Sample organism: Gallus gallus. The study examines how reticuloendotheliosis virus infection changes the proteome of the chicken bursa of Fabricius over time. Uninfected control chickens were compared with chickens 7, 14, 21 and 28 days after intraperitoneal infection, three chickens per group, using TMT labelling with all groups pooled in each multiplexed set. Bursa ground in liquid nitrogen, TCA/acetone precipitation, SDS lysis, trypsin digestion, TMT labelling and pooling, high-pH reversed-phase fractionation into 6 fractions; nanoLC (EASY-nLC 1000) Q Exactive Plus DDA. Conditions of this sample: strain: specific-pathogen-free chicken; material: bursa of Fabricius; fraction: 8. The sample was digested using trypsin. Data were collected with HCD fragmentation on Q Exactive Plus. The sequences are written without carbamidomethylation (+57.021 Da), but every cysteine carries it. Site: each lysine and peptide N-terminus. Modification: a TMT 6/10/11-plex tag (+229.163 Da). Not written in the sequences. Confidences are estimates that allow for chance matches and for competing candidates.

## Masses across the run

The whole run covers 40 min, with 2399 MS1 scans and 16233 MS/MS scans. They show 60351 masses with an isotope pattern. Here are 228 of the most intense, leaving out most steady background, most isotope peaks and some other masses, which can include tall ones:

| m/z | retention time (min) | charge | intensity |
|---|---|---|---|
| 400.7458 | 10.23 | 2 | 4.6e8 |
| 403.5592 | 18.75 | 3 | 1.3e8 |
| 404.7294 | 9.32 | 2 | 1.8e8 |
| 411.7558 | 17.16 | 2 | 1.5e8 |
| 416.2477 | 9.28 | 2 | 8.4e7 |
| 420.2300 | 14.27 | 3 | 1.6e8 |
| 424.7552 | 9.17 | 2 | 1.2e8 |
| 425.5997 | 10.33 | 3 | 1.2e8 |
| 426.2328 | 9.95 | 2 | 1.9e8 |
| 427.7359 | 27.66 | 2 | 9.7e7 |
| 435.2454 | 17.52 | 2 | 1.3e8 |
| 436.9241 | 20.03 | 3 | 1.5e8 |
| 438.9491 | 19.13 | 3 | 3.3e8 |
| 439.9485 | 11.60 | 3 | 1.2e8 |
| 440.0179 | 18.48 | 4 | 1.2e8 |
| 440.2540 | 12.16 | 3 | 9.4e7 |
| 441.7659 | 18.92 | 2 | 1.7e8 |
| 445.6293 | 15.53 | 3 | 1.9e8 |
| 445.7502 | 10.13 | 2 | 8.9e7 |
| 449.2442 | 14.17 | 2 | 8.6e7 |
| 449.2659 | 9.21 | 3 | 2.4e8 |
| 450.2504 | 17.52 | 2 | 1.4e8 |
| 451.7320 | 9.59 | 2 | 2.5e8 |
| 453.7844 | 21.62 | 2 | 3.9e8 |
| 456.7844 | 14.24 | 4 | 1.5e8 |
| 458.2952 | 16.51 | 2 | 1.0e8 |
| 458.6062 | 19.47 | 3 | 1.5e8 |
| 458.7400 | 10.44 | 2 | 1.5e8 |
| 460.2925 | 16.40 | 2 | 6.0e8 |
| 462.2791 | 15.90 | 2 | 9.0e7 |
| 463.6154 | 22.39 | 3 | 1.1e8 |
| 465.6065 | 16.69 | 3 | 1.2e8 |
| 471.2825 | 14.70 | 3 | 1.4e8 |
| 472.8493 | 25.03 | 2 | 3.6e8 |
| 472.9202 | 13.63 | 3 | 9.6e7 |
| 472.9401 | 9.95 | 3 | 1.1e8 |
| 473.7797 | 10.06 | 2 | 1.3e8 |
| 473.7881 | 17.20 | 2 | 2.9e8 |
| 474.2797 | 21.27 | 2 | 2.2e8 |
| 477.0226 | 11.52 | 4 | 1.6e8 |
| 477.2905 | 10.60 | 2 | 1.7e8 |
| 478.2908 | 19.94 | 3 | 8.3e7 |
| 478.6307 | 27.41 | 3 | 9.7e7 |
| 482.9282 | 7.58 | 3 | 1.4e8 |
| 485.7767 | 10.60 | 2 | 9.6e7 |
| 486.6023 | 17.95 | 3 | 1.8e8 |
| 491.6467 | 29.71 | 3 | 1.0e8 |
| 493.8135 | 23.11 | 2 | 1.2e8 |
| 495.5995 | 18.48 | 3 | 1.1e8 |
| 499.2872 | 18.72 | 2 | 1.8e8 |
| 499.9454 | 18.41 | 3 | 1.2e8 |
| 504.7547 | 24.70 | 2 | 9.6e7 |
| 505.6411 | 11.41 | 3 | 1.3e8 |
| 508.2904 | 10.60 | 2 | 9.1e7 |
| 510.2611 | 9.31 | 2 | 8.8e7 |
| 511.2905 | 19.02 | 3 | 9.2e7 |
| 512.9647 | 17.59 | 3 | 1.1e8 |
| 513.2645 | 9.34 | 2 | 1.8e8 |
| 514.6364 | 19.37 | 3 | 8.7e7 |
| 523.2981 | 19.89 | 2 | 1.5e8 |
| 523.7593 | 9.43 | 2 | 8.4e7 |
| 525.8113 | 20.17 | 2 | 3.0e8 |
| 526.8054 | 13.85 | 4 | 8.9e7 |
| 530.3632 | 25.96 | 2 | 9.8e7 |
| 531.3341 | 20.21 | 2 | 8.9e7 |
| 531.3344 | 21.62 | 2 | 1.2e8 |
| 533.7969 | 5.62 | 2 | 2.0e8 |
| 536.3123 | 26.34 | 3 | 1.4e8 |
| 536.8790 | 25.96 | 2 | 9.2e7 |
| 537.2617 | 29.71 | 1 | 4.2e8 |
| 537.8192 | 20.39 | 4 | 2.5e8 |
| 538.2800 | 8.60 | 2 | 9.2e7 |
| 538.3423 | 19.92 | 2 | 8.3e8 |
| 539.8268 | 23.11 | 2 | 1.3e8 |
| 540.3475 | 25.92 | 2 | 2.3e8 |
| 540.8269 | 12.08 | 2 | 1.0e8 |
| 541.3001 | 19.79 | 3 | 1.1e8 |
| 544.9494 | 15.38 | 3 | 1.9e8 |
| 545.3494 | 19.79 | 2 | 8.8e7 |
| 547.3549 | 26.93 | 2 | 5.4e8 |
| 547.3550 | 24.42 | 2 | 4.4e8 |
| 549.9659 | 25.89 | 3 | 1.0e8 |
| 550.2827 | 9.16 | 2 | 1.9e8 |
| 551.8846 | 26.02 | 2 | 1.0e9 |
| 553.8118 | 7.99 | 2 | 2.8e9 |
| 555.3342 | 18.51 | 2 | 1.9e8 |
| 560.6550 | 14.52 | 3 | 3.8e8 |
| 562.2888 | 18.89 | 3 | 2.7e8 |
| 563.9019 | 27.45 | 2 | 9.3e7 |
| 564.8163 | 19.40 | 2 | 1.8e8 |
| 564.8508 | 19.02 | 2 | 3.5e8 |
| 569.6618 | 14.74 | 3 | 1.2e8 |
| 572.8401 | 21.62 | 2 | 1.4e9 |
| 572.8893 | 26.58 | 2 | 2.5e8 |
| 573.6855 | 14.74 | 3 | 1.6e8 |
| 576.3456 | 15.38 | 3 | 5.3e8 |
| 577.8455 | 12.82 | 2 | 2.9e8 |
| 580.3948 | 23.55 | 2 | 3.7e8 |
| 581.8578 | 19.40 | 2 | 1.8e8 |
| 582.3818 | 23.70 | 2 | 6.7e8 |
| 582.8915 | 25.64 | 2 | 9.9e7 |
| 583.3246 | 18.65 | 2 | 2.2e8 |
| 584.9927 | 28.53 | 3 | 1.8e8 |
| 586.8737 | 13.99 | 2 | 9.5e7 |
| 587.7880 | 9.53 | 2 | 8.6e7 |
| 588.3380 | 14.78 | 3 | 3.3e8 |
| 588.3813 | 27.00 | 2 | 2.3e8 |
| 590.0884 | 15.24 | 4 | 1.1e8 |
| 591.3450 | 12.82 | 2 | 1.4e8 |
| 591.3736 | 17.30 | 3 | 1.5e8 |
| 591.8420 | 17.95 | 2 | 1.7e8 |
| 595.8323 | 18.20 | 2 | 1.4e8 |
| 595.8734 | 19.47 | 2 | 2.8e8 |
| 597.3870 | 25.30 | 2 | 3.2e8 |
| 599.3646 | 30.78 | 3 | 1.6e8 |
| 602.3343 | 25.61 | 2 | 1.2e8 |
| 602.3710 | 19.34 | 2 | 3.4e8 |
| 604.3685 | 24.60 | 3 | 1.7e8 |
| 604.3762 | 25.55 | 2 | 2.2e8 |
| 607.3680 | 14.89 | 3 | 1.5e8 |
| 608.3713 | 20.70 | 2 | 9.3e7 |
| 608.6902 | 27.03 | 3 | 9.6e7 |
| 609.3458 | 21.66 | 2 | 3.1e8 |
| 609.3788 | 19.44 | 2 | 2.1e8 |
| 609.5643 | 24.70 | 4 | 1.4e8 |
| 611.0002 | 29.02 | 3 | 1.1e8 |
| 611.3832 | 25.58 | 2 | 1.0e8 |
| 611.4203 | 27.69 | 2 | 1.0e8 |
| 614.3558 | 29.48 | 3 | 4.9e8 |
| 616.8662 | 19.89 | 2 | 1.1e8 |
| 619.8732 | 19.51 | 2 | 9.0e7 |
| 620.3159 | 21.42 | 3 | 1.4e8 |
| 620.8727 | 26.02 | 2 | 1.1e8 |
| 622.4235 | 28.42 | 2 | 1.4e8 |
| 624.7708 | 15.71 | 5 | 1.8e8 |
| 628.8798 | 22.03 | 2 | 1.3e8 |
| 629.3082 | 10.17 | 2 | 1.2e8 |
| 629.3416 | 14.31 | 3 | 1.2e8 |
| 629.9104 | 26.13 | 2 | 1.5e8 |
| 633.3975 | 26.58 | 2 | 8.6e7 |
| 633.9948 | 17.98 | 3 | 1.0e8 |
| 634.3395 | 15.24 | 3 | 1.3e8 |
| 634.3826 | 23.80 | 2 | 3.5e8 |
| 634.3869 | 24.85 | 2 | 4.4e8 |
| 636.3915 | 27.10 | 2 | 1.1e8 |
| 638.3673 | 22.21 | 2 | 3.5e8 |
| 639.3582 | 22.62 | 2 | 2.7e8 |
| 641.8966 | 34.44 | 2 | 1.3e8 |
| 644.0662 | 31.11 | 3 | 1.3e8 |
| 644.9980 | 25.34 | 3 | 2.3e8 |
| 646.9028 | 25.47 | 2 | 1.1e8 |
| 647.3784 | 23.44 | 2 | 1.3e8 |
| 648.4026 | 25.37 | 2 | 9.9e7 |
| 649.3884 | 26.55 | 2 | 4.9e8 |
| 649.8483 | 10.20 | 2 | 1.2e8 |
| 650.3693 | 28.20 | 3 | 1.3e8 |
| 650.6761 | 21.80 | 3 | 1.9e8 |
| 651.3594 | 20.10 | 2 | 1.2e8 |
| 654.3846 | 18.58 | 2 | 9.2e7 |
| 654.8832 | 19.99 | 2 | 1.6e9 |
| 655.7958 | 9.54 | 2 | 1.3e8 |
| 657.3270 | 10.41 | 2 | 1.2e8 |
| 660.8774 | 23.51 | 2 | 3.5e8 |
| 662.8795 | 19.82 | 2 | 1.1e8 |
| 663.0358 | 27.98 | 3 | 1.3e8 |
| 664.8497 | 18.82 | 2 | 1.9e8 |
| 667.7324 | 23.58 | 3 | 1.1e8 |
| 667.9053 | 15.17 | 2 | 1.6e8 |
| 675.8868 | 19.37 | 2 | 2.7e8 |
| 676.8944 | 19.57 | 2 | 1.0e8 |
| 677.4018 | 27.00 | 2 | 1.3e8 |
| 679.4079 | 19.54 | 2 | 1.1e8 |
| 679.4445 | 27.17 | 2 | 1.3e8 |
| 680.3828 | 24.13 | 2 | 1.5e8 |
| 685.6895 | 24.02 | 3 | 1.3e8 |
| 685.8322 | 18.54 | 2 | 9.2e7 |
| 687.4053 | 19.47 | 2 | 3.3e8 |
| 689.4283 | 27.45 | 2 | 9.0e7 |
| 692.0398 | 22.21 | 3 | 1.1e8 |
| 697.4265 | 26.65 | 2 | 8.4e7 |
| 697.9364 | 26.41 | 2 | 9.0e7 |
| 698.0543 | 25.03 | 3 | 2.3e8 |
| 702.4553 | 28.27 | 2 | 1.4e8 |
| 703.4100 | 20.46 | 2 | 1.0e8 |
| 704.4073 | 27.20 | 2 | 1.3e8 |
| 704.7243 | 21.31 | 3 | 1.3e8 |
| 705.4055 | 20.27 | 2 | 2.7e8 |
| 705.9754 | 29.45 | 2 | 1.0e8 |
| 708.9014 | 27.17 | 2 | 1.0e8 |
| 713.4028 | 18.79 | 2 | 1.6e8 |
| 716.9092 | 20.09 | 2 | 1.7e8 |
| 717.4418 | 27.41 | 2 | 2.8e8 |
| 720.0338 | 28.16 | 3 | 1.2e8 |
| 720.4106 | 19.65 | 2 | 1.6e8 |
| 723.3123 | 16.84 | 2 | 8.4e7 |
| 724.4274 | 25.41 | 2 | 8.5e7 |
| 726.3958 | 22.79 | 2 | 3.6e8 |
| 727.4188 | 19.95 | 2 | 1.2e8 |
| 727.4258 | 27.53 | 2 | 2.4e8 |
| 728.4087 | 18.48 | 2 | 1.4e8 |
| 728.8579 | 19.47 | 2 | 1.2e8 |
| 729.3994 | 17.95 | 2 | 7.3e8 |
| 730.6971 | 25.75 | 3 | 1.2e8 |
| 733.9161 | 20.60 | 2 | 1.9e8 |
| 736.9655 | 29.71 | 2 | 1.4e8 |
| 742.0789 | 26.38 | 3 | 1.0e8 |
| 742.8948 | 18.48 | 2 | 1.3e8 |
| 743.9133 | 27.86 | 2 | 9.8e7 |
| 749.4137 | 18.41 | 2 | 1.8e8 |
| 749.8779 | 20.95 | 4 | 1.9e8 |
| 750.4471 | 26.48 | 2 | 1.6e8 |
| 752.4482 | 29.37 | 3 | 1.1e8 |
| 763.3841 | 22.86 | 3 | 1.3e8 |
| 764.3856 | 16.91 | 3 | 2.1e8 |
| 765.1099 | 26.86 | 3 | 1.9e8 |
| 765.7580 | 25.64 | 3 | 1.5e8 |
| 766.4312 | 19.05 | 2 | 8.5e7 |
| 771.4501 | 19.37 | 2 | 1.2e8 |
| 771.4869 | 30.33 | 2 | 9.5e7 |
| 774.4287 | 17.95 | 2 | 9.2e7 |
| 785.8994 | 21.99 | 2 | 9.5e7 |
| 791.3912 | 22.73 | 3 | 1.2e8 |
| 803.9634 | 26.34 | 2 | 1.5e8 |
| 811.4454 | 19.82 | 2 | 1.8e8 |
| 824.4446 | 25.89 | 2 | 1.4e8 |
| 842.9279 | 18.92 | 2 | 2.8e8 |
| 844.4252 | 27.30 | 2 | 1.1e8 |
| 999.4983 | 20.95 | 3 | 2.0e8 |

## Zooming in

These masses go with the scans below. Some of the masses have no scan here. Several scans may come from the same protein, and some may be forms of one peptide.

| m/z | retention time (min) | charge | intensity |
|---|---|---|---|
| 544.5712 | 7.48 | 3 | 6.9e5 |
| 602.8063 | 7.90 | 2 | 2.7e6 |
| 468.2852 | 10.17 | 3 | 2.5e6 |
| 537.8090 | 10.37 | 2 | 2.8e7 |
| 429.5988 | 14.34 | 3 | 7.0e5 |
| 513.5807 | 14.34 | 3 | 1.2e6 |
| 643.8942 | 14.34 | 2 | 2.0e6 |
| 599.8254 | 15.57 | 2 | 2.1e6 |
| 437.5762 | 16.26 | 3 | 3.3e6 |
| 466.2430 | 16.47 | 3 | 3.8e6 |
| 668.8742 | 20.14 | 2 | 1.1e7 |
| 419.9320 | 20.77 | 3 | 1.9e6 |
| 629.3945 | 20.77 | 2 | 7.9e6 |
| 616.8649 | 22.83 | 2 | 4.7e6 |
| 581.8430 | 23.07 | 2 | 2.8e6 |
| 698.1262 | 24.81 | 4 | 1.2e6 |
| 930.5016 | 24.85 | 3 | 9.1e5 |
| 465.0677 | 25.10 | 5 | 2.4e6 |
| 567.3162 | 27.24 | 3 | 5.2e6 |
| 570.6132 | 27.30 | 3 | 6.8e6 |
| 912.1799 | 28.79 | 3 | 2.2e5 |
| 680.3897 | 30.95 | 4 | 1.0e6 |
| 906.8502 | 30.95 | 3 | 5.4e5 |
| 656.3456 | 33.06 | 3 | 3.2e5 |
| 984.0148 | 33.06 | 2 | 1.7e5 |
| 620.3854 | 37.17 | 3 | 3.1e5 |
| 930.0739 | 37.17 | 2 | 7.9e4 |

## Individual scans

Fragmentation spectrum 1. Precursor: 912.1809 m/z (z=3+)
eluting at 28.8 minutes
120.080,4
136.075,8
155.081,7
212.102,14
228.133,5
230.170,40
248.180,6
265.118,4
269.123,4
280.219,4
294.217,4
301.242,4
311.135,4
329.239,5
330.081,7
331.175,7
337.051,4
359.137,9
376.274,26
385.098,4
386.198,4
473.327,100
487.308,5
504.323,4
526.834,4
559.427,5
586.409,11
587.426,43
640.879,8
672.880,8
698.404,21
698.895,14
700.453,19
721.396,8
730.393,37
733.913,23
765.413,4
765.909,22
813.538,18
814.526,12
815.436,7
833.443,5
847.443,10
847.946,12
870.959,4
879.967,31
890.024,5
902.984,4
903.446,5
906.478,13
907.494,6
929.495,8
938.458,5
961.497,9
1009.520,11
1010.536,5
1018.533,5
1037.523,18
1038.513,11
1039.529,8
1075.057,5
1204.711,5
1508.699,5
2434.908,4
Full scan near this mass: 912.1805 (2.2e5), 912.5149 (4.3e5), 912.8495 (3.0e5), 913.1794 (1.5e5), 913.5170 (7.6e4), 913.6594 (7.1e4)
Peak labels: {"y1 +K": 376.274, "y2 +P": 473.327, "y3 +L": 586.409, "y4 +N": 700.453, "y5 +L": 813.538, "y8 +YEV": 1204.711, "b1 +K": 587.426, "b1^2": 294.217, "b8^2": 672.880, "b9^2 +D": 730.393, "b10^2 +A": 765.909, "b11^2 +Y": 847.443, "b13^2 +EV": 961.497, "b15^2 +LN": 1075.057, "b12-NH3^2": 903.446, "b14-NH3^2": 1009.520, "a1": 559.427, "int. LN": 228.133, "imm(Y)": 136.075, "intact tag": 230.170, "b11^2+i": 847.946}
Top candidate: KPPTM[Oxidation]SIDDAYEVLNLPK
Chance of being right: 0.99
Alternative assignments: none close
From: DnaJ heat shock protein family (Hsp40) member C13 (DNAJC13, A0A8V0ZEQ5)

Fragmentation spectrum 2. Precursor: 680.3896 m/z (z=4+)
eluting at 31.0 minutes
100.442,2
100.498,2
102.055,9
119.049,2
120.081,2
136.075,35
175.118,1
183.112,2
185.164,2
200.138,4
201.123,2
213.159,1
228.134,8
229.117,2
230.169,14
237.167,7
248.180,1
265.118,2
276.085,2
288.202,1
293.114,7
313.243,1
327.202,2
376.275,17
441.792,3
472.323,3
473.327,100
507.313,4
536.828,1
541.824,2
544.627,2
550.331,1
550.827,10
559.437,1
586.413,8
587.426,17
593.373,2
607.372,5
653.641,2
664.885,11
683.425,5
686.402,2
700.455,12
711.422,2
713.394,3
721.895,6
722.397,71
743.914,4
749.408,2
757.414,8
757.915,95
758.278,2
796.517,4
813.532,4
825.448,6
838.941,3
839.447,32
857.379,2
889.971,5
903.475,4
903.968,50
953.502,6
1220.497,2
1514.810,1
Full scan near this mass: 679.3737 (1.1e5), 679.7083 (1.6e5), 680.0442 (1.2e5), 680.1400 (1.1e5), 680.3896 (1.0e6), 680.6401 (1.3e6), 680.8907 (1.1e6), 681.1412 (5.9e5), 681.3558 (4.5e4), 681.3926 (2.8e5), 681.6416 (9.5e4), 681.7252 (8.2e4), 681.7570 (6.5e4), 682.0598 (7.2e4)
Against scan 1, this peptide measures about 15.99 Da lighter. Shared peaks include scan 1's b1, y1, y2, y3, y4 and y5. Moved by the same mass, divided by the ion's charge: scan 1's b8^2 to 664.885, b9^2 to 722.397, b10^2 to 757.915, b11^2 to 839.447, b13^2 to 953.502.
Peak labels: {"y1 +K": 376.275, "y2 +P": 473.327, "y2^2": 237.167, "y3 +L": 586.413, "y4 +N": 700.455, "y5 +L": 813.532, "b1 +K": 587.426, "b4^2 +PPT": 441.792, "b5^2 +M": 507.313, "b6^2 +S": 550.827, "b7^2 +I": 607.372, "b8^2 +D": 664.885, "b9^2 +D": 722.397, "b10^2 +A": 757.915, "b11^2 +Y": 839.447, "b12^2 +E": 903.968, "b13^2 +V": 953.502, "y4-NH3": 683.425, "y5-NH3": 796.517, "b6-H2O^2": 541.824, "b9-H2O^2": 713.394, "b10-NH3^2": 749.408, "a1": 559.437, "int. SI-H2O": 183.112, "int. VL-CO": 185.164, "int. LN-CO": 200.138, "int. SI": 201.123, "int. VL": 213.159, "int. LN": 228.134, "int. ID": 229.117, "int. YE-CO": 265.118, "int. YE": 293.114, "int. VLN": 327.202, "imm(E)": 102.055, "imm(Y)": 136.075, "intact tag": 230.169}
Top candidate: KPPTMSIDDAYEVLNLPK
Chance of being right: 0.99
Alternative assignments: none close
From: DnaJ heat shock protein family (Hsp40) member C13 (DNAJC13, A0A8V0ZEQ5)

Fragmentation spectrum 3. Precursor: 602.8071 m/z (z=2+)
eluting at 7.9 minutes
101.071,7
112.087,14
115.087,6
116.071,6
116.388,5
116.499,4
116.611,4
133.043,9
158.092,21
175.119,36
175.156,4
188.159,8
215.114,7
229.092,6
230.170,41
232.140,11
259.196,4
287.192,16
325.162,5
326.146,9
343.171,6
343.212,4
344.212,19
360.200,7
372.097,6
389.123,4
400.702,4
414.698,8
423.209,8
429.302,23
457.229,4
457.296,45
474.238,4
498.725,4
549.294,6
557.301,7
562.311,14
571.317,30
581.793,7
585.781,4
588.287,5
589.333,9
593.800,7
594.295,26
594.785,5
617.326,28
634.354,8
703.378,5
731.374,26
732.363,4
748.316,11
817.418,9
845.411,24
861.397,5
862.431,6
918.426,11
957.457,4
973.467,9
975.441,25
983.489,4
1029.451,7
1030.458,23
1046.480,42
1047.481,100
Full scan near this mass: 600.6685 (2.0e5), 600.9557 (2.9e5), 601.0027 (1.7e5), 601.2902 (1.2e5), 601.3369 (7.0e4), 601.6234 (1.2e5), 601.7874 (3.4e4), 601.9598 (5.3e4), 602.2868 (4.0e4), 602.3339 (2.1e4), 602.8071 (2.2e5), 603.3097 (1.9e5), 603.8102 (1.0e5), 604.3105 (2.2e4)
Peak labels: {"y1 +R": 175.119, "y2 +G": 232.140, "y3 +Q": 360.200, "y4 +N": 474.238, "y5 +N": 588.287, "y6 +C": 748.316, "y7 +I": 861.397, "y8 +G": 918.426, "b1 +G": 287.192, "b2 +G": 344.212, "b3 +I": 457.296, "b4 +C": 617.326, "b5 +N": 731.374, "b6 +N": 845.411, "b7 +Q": 973.467, "y1-NH3": 158.092, "y2-NH3": 215.114, "y3-NH3": 343.171, "a1": 259.196, "a3": 429.302, "a4": 589.333, "a5": 703.378, "a6": 817.418, "precursor-H2O^2": 593.800, "precursor-NH3^2": 594.295, "int. NN": 229.092, "int. CNN": 389.123, "imm(Q)": 101.071, "imm(R-NH3)": 112.087, "imm(C(cam))": 133.043, "intact tag": 230.170}
Top candidate: GGICNNQGR
Chance of being right: 0.99
Alternative assignments: none close
From: Integrin beta (ITGB4, A0A8V1AKU8)

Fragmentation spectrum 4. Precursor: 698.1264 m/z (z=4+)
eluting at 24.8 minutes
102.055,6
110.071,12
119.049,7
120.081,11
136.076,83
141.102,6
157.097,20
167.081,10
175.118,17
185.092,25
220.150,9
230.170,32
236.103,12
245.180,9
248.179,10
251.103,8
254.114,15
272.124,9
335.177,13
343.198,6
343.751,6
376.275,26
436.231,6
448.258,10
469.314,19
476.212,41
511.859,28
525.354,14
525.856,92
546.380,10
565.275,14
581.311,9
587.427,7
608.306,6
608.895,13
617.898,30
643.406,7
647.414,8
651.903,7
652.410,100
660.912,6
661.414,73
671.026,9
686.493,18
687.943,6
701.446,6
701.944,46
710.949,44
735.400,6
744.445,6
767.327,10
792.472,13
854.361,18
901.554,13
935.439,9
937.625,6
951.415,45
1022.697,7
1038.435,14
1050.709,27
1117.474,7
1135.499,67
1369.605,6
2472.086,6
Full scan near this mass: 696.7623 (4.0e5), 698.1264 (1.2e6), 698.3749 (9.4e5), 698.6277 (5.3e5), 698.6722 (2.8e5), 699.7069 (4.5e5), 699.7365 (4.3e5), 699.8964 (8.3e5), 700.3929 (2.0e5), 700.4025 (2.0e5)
Peak labels: {"y1 +R": 175.118, "y3 +FN": 436.231, "y4 +E": 565.275, "y6 +SD": 767.327, "y7 +S": 854.361, "y8 +P": 951.415, "y8^2": 476.212, "y10 +PS": 1135.499, "y12 +YA": 1369.605, "b1 +K": 587.427, "b2 +V": 686.493, "b2^2": 343.751, "b5 +PPG": 937.625, "b5^2": 469.314, "b6 +L": 1050.709, "b6^2": 525.856, "b8^2 +PS": 617.898, "b9^2 +S": 661.414, "b10^2 +V": 710.949, "b11^2 +Y": 792.472, "b8-H2O^2": 608.895, "b9-H2O^2": 652.410, "b10-H2O^2": 701.944, "int. PS-CO": 157.097, "int. PS-H2O": 167.081, "int. PS": 185.092, "int. PSS-H2O": 254.114, "int. PSS": 272.124, "imm(E)": 102.055, "imm(F)": 120.081, "imm(Y)": 136.076, "intact tag": 230.170}
Top candidate: KVPPGLPSSVYAPSPSSDEFNR
Chance of being right: 0.99
Alternative assignments: none close
From: Transcription factor 12 (TCF12, A0A8V0ZTR8)

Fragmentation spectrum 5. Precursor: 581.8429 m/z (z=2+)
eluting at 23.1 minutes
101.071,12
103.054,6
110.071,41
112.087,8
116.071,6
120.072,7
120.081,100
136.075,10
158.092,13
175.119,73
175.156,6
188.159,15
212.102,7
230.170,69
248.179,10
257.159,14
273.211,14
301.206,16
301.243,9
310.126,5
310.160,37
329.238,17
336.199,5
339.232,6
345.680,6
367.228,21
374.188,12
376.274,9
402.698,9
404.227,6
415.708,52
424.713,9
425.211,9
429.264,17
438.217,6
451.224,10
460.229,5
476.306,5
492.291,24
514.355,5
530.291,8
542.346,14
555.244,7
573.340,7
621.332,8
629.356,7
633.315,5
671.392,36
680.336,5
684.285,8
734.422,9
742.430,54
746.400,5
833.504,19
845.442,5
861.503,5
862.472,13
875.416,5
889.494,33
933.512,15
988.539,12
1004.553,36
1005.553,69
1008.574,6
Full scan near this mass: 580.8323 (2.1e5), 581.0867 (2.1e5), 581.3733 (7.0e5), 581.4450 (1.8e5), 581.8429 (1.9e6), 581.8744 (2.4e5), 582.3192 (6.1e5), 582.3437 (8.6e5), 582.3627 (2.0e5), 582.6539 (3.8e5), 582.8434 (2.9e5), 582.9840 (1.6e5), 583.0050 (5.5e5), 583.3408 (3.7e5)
Peak labels: {"y1 +R": 175.119, "y4 +AFV": 492.291, "y5 +E": 621.332, "y6 +L": 734.422, "y7 +Q": 862.472, "b1 +A": 301.206, "b2 +Q": 429.264, "b3 +L": 542.346, "b4 +E": 671.392, "b5 +A": 742.430, "b6 +F": 889.494, "y1-NH3": 158.092, "y2-NH3": 257.159, "y3-NH3": 404.227, "y7-NH3": 845.442, "a1": 273.211, "a3": 514.355, "a6": 861.503, "imm(Q)": 101.071, "imm(R-NH3)": 112.087, "imm(F)": 120.081, "intact tag": 230.170}
Top candidate: AQLEAFVR
Chance of being right: 0.99
Alternative assignments: none close
From: DIS3-like exonuclease 1 (DIS3L, A0A8V0Z3V0)

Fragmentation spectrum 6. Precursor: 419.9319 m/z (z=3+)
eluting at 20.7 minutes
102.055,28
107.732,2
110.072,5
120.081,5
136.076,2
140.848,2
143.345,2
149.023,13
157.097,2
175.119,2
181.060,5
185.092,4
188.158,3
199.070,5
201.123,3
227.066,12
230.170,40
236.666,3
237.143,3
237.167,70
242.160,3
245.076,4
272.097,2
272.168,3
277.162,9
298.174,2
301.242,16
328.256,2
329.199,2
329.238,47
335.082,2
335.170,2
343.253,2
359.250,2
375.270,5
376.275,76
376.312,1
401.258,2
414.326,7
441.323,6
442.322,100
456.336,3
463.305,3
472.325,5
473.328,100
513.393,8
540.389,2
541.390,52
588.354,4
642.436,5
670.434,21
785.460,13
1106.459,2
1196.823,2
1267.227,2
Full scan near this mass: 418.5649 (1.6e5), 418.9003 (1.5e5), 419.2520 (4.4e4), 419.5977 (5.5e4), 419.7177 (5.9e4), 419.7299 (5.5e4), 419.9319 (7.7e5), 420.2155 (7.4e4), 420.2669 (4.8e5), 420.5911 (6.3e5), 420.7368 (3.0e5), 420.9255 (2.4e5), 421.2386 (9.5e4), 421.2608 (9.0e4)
Peak labels: {"y1 +K": 376.275, "y2 +P": 473.328, "y2^2": 237.167, "y3 +D": 588.354, "b1 +V": 329.238, "b2 +L": 442.322, "b3 +V": 541.390, "b4 +E": 670.434, "b5 +D": 785.460, "y1-NH3": 359.250, "a1": 301.242, "a2": 414.326, "a3": 513.393, "a4": 642.436, "int. ED-H2O": 227.066, "int. ED": 245.076, "imm(E)": 102.055, "intact tag": 230.170}
Top candidate: VLVEDPK
Chance of being right: 0.99
Alternative assignments: none close
From: Integrin beta (ITGB4, A0A8V1AKU8)

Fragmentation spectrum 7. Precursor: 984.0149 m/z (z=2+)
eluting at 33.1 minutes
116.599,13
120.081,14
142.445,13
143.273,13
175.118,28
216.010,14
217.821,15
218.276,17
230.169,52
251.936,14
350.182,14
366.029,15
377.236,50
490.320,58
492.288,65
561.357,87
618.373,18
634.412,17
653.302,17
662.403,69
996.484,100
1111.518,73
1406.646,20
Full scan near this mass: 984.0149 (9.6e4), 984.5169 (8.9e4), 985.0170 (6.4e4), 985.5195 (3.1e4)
Peak labels: {"y1 +R": 175.118, "y4 +AVF": 492.288, "y9": 996.484, "y10 +N[Deamidated]": 1111.518, "y12^2 +PP": 653.302, "y13 +T": 1406.646, "b1 +F": 377.236, "b2 +L": 490.320, "b3 +A": 561.357, "b4 +T": 662.403, "a4": 634.412, "imm(F)": 120.081, "intact tag": 230.169}
Top candidate: FLATPPN[Deamidated]GNFADAVFR
Chance of being right: 0.98
Alternative assignments: none close
From: DnaJ heat shock protein family (Hsp40) member C13 (DNAJC13, A0A8V0ZEQ5)

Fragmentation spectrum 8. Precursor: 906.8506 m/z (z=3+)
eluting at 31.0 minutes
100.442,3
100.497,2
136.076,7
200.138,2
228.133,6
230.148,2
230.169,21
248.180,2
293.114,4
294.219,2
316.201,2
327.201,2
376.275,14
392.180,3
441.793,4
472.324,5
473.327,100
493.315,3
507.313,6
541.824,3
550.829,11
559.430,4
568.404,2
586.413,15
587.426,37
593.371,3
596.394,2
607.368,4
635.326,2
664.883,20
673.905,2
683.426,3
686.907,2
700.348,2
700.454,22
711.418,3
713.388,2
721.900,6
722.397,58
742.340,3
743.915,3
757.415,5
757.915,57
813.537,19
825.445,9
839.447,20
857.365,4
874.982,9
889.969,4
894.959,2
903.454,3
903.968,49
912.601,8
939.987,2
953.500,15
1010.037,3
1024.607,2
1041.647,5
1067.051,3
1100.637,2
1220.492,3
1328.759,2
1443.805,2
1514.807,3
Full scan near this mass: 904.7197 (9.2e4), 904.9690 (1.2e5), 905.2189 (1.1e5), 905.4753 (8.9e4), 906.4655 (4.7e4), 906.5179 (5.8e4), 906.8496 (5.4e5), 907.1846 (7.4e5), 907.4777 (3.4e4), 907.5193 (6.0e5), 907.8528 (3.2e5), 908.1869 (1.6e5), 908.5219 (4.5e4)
Same neutral mass as scan 2, in a different charge state and at about the same time. Recurring here: that scan's b11^2, b12^2, b13^2, y1, y2, y3, y4 and y5.
Peak labels: {"y1 +K": 376.275, "y2 +P": 473.327, "y3 +L": 586.413, "y4 +N": 700.454, "y5 +L": 813.537, "y6 +V": 912.601, "y7 +E": 1041.647, "b1 +K": 587.426, "b1^2": 294.219, "b4^2 +PPT": 441.793, "b5^2 +M": 507.313, "b6^2 +S": 550.829, "b7^2 +I": 607.368, "b8 +D": 1328.759, "b8^2": 664.883, "b9^2 +D": 722.397, "b10^2 +A": 757.915, "b11^2 +Y": 839.447, "b12^2 +E": 903.968, "b13^2 +V": 953.500, "b14^2 +L": 1010.037, "y3-H2O": 568.404, "y4-NH3": 683.426, "b6-H2O^2": 541.824, "b9-H2O^2": 713.388, "b12-H2O^2": 894.959, "a1": 559.430, "int. LN-CO": 200.138, "int. LN": 228.133, "int. YE": 293.114, "int. VLN": 327.201, "int. YEV": 392.180, "imm(Y)": 136.076, "intact tag": 230.169}
Top candidate: KPPTMSIDDAYEVLNLPK
Chance of being right: 0.99
Alternative assignments: none close
From: DnaJ heat shock protein family (Hsp40) member C13 (DNAJC13, A0A8V0ZEQ5)

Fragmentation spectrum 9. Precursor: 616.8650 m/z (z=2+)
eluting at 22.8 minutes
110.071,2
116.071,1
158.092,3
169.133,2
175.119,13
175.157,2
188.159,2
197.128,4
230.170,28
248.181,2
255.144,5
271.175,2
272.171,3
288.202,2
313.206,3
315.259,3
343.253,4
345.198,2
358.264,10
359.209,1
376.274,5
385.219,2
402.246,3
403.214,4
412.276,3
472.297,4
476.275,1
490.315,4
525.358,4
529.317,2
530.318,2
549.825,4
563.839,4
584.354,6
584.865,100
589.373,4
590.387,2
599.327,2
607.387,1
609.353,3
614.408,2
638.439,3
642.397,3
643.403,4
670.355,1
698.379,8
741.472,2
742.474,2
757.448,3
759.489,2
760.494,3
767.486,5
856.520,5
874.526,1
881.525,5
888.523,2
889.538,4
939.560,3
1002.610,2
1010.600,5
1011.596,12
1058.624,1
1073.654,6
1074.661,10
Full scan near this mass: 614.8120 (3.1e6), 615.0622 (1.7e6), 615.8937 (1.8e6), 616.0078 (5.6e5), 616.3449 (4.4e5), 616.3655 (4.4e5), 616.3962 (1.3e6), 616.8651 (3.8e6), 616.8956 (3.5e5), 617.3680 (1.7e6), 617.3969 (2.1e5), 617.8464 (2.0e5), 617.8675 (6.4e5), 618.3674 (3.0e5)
Peak labels: {"y1 +R": 175.119, "y2 +L": 288.202, "y3 +N": 402.246, "y6 +LIE": 757.448, "y7 +V": 856.520, "b2 +M[Oxidation]V": 476.275, "b7": 1058.624, "y1-NH3": 158.092, "y2-NH3": 271.175, "y3-NH3": 385.219, "b2-CH4SO": 412.276, "b3-CH4SO": 525.358, "b4-CH4SO": 638.439, "b5-CH4SO": 767.486, "b6-CH4SO": 881.525, "precursor-CH4SO^2": 584.865, "intact tag": 230.170}
Top candidate: M[Oxidation]VLIENLR
Chance of being right: 0.80
Alternative assignments: none close
From: Integrin beta (ITGB4, A0A8V1AKU8), if the peptide is right

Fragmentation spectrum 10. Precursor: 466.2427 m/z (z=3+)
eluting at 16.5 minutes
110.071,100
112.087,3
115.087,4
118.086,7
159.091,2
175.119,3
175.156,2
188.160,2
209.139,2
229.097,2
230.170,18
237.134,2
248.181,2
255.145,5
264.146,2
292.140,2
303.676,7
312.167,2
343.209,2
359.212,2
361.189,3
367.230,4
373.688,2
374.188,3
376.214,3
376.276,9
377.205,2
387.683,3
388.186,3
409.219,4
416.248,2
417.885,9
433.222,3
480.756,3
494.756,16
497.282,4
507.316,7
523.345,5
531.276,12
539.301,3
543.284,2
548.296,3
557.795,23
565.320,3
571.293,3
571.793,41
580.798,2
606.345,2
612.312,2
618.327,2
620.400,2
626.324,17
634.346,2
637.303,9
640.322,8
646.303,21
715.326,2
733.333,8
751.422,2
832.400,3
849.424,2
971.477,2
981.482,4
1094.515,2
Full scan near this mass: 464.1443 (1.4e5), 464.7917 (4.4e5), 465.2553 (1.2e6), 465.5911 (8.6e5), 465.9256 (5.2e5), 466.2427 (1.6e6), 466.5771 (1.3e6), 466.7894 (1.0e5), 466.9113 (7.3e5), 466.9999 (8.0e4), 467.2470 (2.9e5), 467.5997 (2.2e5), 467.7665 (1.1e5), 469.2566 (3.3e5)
Peak labels: {"y1 +V": 118.086, "y2 +H": 255.145, "y3 +G": 312.167, "y4 +P": 409.219, "y5 +R": 565.320, "y7 +SV": 751.422, "y7^2": 376.214, "y9 +DD": 981.482, "b1 +W": 416.248, "b2 +D": 531.276, "b3 +D": 646.303, "b4 +S": 733.333, "b5 +V": 832.400, "b6^2 +R": 494.756, "b7^2 +P": 543.284, "b8^2 +G": 571.793, "b9^2 +H": 640.322, "y2-H2O": 237.134, "y5-NH3": 548.296, "y8-NH3": 849.424, "b4-H2O": 715.326, "b6-NH3": 971.477, "int. PGH": 292.140, "int. SVR": 343.209, "imm(H)": 110.071, "imm(R-NH3)": 112.087, "imm(W)": 159.091, "intact tag": 230.170}
Top candidate: WDDSVRPGHV
Chance of being right: 0.99
Alternative assignments: none close
From: Signal transducer and activator of transcription (STAT6, A0A8V1A4W2)

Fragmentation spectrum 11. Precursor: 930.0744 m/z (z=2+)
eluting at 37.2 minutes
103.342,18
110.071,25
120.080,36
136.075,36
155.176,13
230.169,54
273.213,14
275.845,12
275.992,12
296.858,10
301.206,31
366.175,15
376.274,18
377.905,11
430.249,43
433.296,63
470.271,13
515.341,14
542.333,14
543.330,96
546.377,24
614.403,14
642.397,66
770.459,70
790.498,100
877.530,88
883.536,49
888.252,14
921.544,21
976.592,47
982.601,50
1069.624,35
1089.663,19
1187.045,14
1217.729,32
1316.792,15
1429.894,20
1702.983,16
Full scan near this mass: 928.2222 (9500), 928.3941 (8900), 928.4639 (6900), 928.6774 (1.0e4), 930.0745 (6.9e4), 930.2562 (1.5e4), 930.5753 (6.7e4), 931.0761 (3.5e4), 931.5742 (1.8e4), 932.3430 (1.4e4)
Peak labels: {"y1 +K": 376.274, "y2 +G": 433.296, "y3 +L": 546.377, "y5 +PF": 790.498, "y6 +S": 877.530, "y7 +V": 976.592, "y8 +L": 1089.663, "y9 +Q": 1217.729, "y10 +V": 1316.792, "y11 +L": 1429.894, "b1 +A": 301.206, "b2 +E": 430.249, "b3 +L": 543.330, "b4 +V": 642.397, "b5 +Q": 770.459, "b6 +L": 883.536, "b7 +V": 982.601, "b8 +S": 1069.624, "a1": 273.213, "a3": 515.341, "a4": 614.403, "precursor-NH3^2": 921.544, "imm(F)": 120.080, "intact tag": 230.169}
Top candidate: AELVQLVSPFLGK
Chance of being right: 0.99
Alternative assignments: none close
From: Paired amphipathic helix protein Sin3a (SIN3A, E1BX21)

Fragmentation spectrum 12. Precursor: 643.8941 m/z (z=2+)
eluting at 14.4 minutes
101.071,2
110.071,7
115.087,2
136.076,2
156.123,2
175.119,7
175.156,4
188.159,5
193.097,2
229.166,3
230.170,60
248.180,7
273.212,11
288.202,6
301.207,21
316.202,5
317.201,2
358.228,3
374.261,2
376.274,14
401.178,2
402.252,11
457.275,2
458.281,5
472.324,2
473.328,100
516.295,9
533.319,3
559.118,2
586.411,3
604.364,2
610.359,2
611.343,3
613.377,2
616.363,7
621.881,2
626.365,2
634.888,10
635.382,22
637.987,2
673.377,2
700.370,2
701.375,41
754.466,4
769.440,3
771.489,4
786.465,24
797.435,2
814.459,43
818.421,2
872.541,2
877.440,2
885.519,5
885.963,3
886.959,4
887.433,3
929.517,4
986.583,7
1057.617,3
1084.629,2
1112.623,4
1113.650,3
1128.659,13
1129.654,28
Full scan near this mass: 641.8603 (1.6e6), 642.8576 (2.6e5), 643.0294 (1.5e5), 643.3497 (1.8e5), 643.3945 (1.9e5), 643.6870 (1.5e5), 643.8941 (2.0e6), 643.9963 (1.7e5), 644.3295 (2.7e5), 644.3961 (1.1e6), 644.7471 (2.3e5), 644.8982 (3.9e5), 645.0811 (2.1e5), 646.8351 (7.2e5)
Peak labels: {"y1 +K": 376.274, "y2 +P": 473.328, "y3 +I": 586.411, "y5 +QG": 771.489, "y7 +TN": 986.583, "b1 +A": 301.207, "b2 +T": 402.252, "b3 +N": 516.295, "b5 +QG": 701.375, "b6 +I": 814.459, "y5-NH3": 754.466, "b6-NH3": 797.435, "a1": 273.212, "a2": 374.261, "a5": 673.377, "a6": 786.465, "precursor-H2O^2": 634.888, "precursor-NH3^2": 635.382, "int. TNQG": 401.178, "imm(Q)": 101.071, "intact tag": 230.170}
Top candidate: ATNQGIPK
Chance of being right: 0.99
Alternative assignments: none close
From: Kinetochore-localized astrin/SPAG5 binding protein (KNSTRN, A0A8V0ZVE3)

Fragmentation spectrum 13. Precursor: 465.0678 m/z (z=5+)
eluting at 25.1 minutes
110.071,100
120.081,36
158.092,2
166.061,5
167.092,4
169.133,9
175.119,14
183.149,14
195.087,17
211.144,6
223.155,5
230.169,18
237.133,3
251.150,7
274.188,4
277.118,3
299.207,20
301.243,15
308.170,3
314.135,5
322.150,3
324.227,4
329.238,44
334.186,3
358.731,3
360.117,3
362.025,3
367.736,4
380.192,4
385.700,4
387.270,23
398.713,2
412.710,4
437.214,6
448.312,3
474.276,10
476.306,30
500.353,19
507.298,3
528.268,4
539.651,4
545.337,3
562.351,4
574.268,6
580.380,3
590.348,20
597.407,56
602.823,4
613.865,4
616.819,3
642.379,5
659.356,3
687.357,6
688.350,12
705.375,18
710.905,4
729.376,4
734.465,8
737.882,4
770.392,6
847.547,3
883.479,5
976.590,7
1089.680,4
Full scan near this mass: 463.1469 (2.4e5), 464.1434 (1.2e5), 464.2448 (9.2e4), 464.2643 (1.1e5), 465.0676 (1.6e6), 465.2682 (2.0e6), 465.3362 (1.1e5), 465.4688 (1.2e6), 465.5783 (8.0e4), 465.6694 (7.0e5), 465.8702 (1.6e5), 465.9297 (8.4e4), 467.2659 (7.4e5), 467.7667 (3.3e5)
Peak labels: {"y1 +R": 175.119, "y2 +V": 274.188, "y3 +L": 387.270, "y4 +L": 500.353, "y5 +P": 597.407, "y5^2": 299.207, "y6 +H": 734.465, "y6^2": 367.736, "y7 +I": 847.547, "y8 +E": 976.590, "y9 +I": 1089.680, "y9^2": 545.337, "y10^2 +H": 613.865, "y11^2 +G": 642.379, "y12^2 +H": 710.905, "y12^3": 474.276, "y13^3 +V": 507.298, "y14^3 +P": 539.651, "b1 +V": 329.238, "b2 +F": 476.306, "b3 +N": 590.348, "b4 +D": 705.375, "b9^2": 616.819, "b11^2 +IE": 737.882, "y1-NH3": 158.092, "y5-NH3": 580.380, "b4-NH3": 688.350, "b6-H2O": 883.479, "b11-NH3^2": 729.376, "a1": 301.243, "a2": 448.312, "a3": 562.351, "int. HG-CO": 167.092, "int. PL-CO": 183.149, "int. HG": 195.087, "int. PL": 211.144, "int. HI-CO": 223.155, "int. VH": 237.133, "int. HI": 251.150, "int. GHI": 308.170, "int. PLL": 324.227, "int. PVH": 334.186, "int. HIE": 380.192, "int. GHIE": 437.214, "int. PVHGH": 528.268, "imm(H)": 110.071, "imm(F)": 120.081, "intact tag": 230.169}
Top candidate: VFNDPVHGHIEIHPLLVR
Chance of being right: 0.99
Alternative assignments: none close
From: Deoxynucleoside triphosphate triphosphohydrolase SAMHD1 (SAMHD1, Q5ZJL9)

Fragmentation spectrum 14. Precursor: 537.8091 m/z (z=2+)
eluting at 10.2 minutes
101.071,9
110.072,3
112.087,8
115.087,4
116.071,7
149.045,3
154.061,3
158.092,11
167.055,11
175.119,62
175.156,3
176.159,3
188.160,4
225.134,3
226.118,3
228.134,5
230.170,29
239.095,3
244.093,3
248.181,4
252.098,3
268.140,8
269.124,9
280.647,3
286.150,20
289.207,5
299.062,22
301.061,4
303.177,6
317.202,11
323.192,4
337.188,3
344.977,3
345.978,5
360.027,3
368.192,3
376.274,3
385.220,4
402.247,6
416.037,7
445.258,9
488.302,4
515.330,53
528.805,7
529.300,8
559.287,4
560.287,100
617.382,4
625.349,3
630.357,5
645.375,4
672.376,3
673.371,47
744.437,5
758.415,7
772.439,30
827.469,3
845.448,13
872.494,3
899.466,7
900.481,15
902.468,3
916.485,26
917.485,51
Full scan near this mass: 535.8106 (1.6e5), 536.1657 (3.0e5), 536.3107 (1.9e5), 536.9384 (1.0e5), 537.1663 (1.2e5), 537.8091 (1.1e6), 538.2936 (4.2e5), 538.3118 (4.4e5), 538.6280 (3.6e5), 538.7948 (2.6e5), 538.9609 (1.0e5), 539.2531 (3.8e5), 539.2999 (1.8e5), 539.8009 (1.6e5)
Peak labels: {"y1 +R": 175.119, "y2 +Q": 303.177, "y3 +V": 402.247, "y4 +I": 515.330, "y5 +D": 630.357, "y6 +Q": 758.415, "b1 +S": 317.202, "b2 +Q": 445.258, "b3 +D": 560.287, "b4 +I": 673.371, "b5 +V": 772.439, "y1-NH3": 158.092, "y2-NH3": 286.150, "y3-NH3": 385.220, "a1": 289.207, "a4": 645.375, "precursor-H2O^2": 528.805, "precursor-NH3^2": 529.300, "int. VQ": 228.134, "int. QD": 244.093, "imm(Q)": 101.071, "imm(R-NH3)": 112.087, "intact tag": 230.170}
Top candidate: SQDIVQR
Chance of being right: 0.99
Alternative assignments: none close
From: DnaJ heat shock protein family (Hsp40) member C13 (DNAJC13, A0A8V0ZEQ5)

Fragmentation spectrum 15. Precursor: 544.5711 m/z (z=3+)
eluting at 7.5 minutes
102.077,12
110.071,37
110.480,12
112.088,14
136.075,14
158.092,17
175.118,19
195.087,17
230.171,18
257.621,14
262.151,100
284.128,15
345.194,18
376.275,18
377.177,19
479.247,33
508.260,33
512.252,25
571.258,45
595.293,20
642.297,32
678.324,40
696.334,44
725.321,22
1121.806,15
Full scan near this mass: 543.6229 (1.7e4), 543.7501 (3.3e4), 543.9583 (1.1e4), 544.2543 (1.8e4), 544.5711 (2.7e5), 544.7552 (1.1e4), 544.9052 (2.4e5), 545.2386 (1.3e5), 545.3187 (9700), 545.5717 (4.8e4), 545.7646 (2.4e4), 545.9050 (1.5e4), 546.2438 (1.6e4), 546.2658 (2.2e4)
Peak labels: {"y1 +R": 175.118, "y2 +S": 262.151, "y3 +D": 377.177, "y4^2 +H": 257.621, "y5 +G": 571.258, "y6 +A": 642.297, "b1 +D": 345.194, "b2 +Y": 508.260, "b3 +S": 595.293, "b4 +T": 696.334, "y1-NH3": 158.092, "b4-H2O": 678.324, "int. GH": 195.087, "imm(H)": 110.071, "imm(R-NH3)": 112.088, "imm(Y)": 136.075, "intact tag": 230.171}
Top candidate: DYSTM[Oxidation]M[Oxidation]AGHDSR
Chance of being right: 0.99
Alternative assignments: none close
From: Integrin beta (ITGB4, A0A8V1AKU8)

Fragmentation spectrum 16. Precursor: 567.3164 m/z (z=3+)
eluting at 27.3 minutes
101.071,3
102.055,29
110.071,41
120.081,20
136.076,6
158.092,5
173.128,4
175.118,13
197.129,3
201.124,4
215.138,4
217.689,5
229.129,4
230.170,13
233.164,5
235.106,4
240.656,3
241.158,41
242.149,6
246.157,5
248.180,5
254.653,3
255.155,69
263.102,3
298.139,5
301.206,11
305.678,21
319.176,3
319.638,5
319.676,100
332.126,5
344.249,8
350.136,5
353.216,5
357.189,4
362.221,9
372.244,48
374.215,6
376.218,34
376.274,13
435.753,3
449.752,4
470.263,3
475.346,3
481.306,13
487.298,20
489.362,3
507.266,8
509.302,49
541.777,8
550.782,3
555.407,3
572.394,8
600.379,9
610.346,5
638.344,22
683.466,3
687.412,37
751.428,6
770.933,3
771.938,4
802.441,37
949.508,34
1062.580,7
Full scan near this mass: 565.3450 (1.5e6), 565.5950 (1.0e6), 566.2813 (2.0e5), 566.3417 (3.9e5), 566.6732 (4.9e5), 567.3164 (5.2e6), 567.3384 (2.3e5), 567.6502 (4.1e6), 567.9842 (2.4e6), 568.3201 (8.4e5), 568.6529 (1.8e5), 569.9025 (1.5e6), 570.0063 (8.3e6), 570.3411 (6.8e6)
Peak labels: {"y1 +R": 175.118, "y2 +A": 246.157, "y3 +Q": 374.215, "y4 +L": 487.298, "y5 +I": 600.379, "y6 +S": 687.412, "y7 +D": 802.441, "y8 +F": 949.508, "b1 +A": 301.206, "b2 +A": 372.244, "b3 +H": 509.302, "b3^2": 255.155, "b4 +E": 638.344, "b4^2": 319.676, "b5 +L": 751.428, "b5^2": 376.218, "b6^2 +F": 449.752, "b7^2 +D": 507.266, "b8^2 +S": 550.782, "y1-NH3": 158.092, "y2-NH3": 229.129, "y3-NH3": 357.189, "b8-H2O^2": 541.777, "a2": 344.249, "a3": 481.306, "a4": 610.346, "int. SI-CO": 173.128, "int. SI": 201.124, "int. FD-CO": 235.106, "int. LQ": 242.149, "int. FD": 263.102, "int. FDS-H2O": 332.126, "int. FDS": 350.136, "imm(Q)": 101.071, "imm(E)": 102.055, "imm(H)": 110.071, "imm(F)": 120.081, "intact tag": 230.170}
Top candidate: AAHELFDSILQAR
Chance of being right: 0.99
Alternative assignments: none close
From: DIS3-like exonuclease 1 (DIS3L, A0A8V0Z3V0)

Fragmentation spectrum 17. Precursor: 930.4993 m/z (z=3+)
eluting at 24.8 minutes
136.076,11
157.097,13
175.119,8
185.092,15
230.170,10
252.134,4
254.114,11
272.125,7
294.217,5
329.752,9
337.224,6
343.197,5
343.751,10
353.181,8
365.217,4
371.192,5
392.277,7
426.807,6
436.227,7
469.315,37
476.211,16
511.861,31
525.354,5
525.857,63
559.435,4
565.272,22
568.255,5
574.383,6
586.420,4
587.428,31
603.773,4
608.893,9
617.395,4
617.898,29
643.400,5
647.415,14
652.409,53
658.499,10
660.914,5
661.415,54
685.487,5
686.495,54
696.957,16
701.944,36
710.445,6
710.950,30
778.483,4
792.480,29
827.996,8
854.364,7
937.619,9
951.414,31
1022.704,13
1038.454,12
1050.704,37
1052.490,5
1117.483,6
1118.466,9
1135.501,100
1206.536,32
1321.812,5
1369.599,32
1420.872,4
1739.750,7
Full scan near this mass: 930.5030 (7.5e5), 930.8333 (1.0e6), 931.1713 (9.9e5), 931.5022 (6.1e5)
Same neutral mass as scan 4, at another charge and at about the same time. Shared peaks include scan 4's y1, y3, y4, y7, y8, y8^2, y10 and y12.
Peak labels: {"y1 +R": 175.119, "y3 +FN": 436.227, "y4 +E": 565.272, "y7 +SSD": 854.364, "y8 +P": 951.414, "y8^2": 476.211, "y9 +S": 1038.454, "y10 +P": 1135.501, "y10^2": 568.255, "y11 +A": 1206.536, "y11^2": 603.773, "y12 +Y": 1369.599, "b1 +K": 587.428, "b1^2": 294.217, "b2 +V": 686.495, "b2^2": 343.751, "b3^2 +P": 392.277, "b5 +PG": 937.619, "b5^2": 469.315, "b6 +L": 1050.704, "b6^2": 525.857, "b7^2 +P": 574.383, "b8^2 +S": 617.898, "b9 +S": 1321.812, "b9^2": 661.415, "b10^2 +V": 710.950, "b11^2 +Y": 792.480, "b12^2 +A": 827.996, "y10-H2O": 1117.483, "y10-NH3": 1118.466, "b8-H2O^2": 608.893, "b9-H2O^2": 652.409, "b10-H2O^2": 701.944, "a1": 559.435, "a2": 658.499, "int. PS-CO": 157.097, "int. PS": 185.092, "int. PPG": 252.134, "int. PSS-H2O": 254.114, "int. PSS": 272.125, "int. APSP": 353.181, "int. PPGL": 365.217, "int. PSSV": 371.192, "imm(Y)": 136.076, "intact tag": 230.170}
Top candidate: KVPPGLPSSVYAPSPSSDEFNR
Chance of being right: 0.99
Alternative assignments: none close
From: Transcription factor 12 (TCF12, A0A8V0ZTR8)

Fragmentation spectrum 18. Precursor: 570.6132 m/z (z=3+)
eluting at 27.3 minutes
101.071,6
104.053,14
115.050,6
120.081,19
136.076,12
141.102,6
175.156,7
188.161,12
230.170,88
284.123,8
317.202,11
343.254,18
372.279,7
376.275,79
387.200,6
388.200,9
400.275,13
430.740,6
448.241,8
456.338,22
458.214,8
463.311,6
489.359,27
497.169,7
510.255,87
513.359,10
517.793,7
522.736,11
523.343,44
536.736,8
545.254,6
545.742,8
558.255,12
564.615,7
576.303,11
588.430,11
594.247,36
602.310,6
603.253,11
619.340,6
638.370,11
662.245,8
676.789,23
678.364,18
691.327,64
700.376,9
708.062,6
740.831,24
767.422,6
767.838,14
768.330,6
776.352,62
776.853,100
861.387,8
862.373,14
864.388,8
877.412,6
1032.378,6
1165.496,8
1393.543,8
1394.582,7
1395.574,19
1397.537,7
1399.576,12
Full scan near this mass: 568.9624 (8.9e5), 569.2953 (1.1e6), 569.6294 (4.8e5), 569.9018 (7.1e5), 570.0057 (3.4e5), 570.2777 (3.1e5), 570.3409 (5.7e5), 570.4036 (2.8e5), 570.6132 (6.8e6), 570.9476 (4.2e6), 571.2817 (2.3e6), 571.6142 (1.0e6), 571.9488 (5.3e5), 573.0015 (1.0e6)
Peak labels: -
Top candidate: not identified

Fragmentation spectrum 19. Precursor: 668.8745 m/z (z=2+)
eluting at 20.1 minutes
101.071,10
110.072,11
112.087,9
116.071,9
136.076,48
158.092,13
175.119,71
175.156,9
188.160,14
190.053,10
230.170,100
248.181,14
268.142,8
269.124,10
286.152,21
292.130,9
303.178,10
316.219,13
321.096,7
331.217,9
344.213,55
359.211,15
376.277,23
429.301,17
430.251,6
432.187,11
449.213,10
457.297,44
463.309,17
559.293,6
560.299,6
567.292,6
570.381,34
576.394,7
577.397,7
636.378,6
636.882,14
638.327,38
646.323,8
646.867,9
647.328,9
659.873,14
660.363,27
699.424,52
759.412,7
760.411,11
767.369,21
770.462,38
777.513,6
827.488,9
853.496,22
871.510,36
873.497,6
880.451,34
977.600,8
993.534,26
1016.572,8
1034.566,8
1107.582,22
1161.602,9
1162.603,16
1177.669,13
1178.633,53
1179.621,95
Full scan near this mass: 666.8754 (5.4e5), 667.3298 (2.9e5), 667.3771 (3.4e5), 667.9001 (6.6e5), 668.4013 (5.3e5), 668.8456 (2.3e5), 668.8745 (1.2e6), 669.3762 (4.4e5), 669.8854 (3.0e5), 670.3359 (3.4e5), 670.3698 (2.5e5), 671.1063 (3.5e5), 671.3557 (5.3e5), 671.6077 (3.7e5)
Peak labels: {"y1 +R": 175.119, "y2 +Q": 303.178, "y4 +TY": 567.292, "y5 +A": 638.327, "y6 +E": 767.369, "y7 +L": 880.451, "y8 +L": 993.534, "b1 +N": 344.213, "b2 +L": 457.297, "b3 +L": 570.381, "b4 +E": 699.424, "b5 +A": 770.462, "b6 +T": 871.510, "b7 +Y": 1034.566, "y1-NH3": 158.092, "y2-NH3": 286.152, "y3-NH3": 449.213, "b6-H2O": 853.496, "a1": 316.219, "a2": 429.301, "precursor-H2O^2": 659.873, "precursor-NH3^2": 660.363, "int. YQ": 292.130, "imm(Q)": 101.071, "imm(R-NH3)": 112.087, "imm(Y)": 136.076, "intact tag": 230.170}
Top candidate: NLLEATYQR
Chance of being right: 0.99
Alternative assignments: none close
From: Paired amphipathic helix protein Sin3a (SIN3A, E1BX21)

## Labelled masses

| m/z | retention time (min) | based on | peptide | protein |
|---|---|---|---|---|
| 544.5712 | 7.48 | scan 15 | DYSTM[Oxidation]M[Oxidation]AGHDSR | ITGB4 |
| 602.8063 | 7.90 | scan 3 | GGICNNQGR | ITGB4 |
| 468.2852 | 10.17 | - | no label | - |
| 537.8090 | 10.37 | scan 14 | SQDIVQR | DNAJC13 |
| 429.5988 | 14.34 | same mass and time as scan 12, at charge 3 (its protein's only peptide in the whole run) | ATNQGIPK | KNSTRN (rests on one peptide) |
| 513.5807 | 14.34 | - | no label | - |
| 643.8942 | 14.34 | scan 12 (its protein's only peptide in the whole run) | ATNQGIPK | KNSTRN (rests on one peptide) |
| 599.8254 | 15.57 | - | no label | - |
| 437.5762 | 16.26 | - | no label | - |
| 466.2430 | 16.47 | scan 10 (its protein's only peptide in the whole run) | WDDSVRPGHV | STAT6 (rests on one peptide) |
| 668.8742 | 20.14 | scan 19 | NLLEATYQR | SIN3A |
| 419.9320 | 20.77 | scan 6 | VLVEDPK | ITGB4 |
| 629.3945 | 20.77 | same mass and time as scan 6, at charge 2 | VLVEDPK | ITGB4 |
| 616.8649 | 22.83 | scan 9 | M[Oxidation]VLIENLR (uncertain) | ITGB4, if the peptide is right |
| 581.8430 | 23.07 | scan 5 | AQLEAFVR | DIS3L |
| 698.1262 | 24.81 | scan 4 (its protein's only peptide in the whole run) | KVPPGLPSSVYAPSPSSDEFNR | TCF12 (rests on one peptide) |
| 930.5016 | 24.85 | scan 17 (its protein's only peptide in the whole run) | KVPPGLPSSVYAPSPSSDEFNR | TCF12 (rests on one peptide) |
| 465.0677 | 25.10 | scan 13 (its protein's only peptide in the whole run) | VFNDPVHGHIEIHPLLVR | SAMHD1 (rests on one peptide) |
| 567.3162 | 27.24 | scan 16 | AAHELFDSILQAR | DIS3L |
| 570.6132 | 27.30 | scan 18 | no label | - |
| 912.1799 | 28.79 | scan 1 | KPPTM[Oxidation]SIDDAYEVLNLPK | DNAJC13 |
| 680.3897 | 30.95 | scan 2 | KPPTMSIDDAYEVLNLPK | DNAJC13 |
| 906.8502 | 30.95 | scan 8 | KPPTMSIDDAYEVLNLPK | DNAJC13 |
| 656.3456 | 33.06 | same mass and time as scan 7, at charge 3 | FLATPPN[Deamidated]GNFADAVFR | DNAJC13 |
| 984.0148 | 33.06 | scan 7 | FLATPPN[Deamidated]GNFADAVFR | DNAJC13 |
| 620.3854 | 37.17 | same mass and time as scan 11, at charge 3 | AELVQLVSPFLGK | SIN3A |
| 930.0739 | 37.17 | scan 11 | AELVQLVSPFLGK | SIN3A |

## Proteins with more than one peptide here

- Scans 1, 2, 7, 8 and 14: 3 peptides of DnaJ heat shock protein family (Hsp40) member C13 (DNAJC13, A0A8V0ZEQ5). These scans cover residues 378-393, 1176-1182 and 1310-1327 of its 2257 residues.
- Scans 3, 6 and 15: 3 peptides of Integrin beta (ITGB4, A0A8V1AKU8). These scans cover residues 598-606, 1282-1288 and 1490-1501 of its 1803 residues. Scan 9 may belong here too.
- Scans 5 and 16: 2 peptides of DIS3-like exonuclease 1 (DIS3L, A0A8V0Z3V0). These scans cover residues 195-207 and 252-259 of its 1054 residues.
- Scans 11 and 19: 2 peptides of Paired amphipathic helix protein Sin3a (SIN3A, E1BX21). These scans cover residues 499-511 and 1045-1053 of its 1274 residues.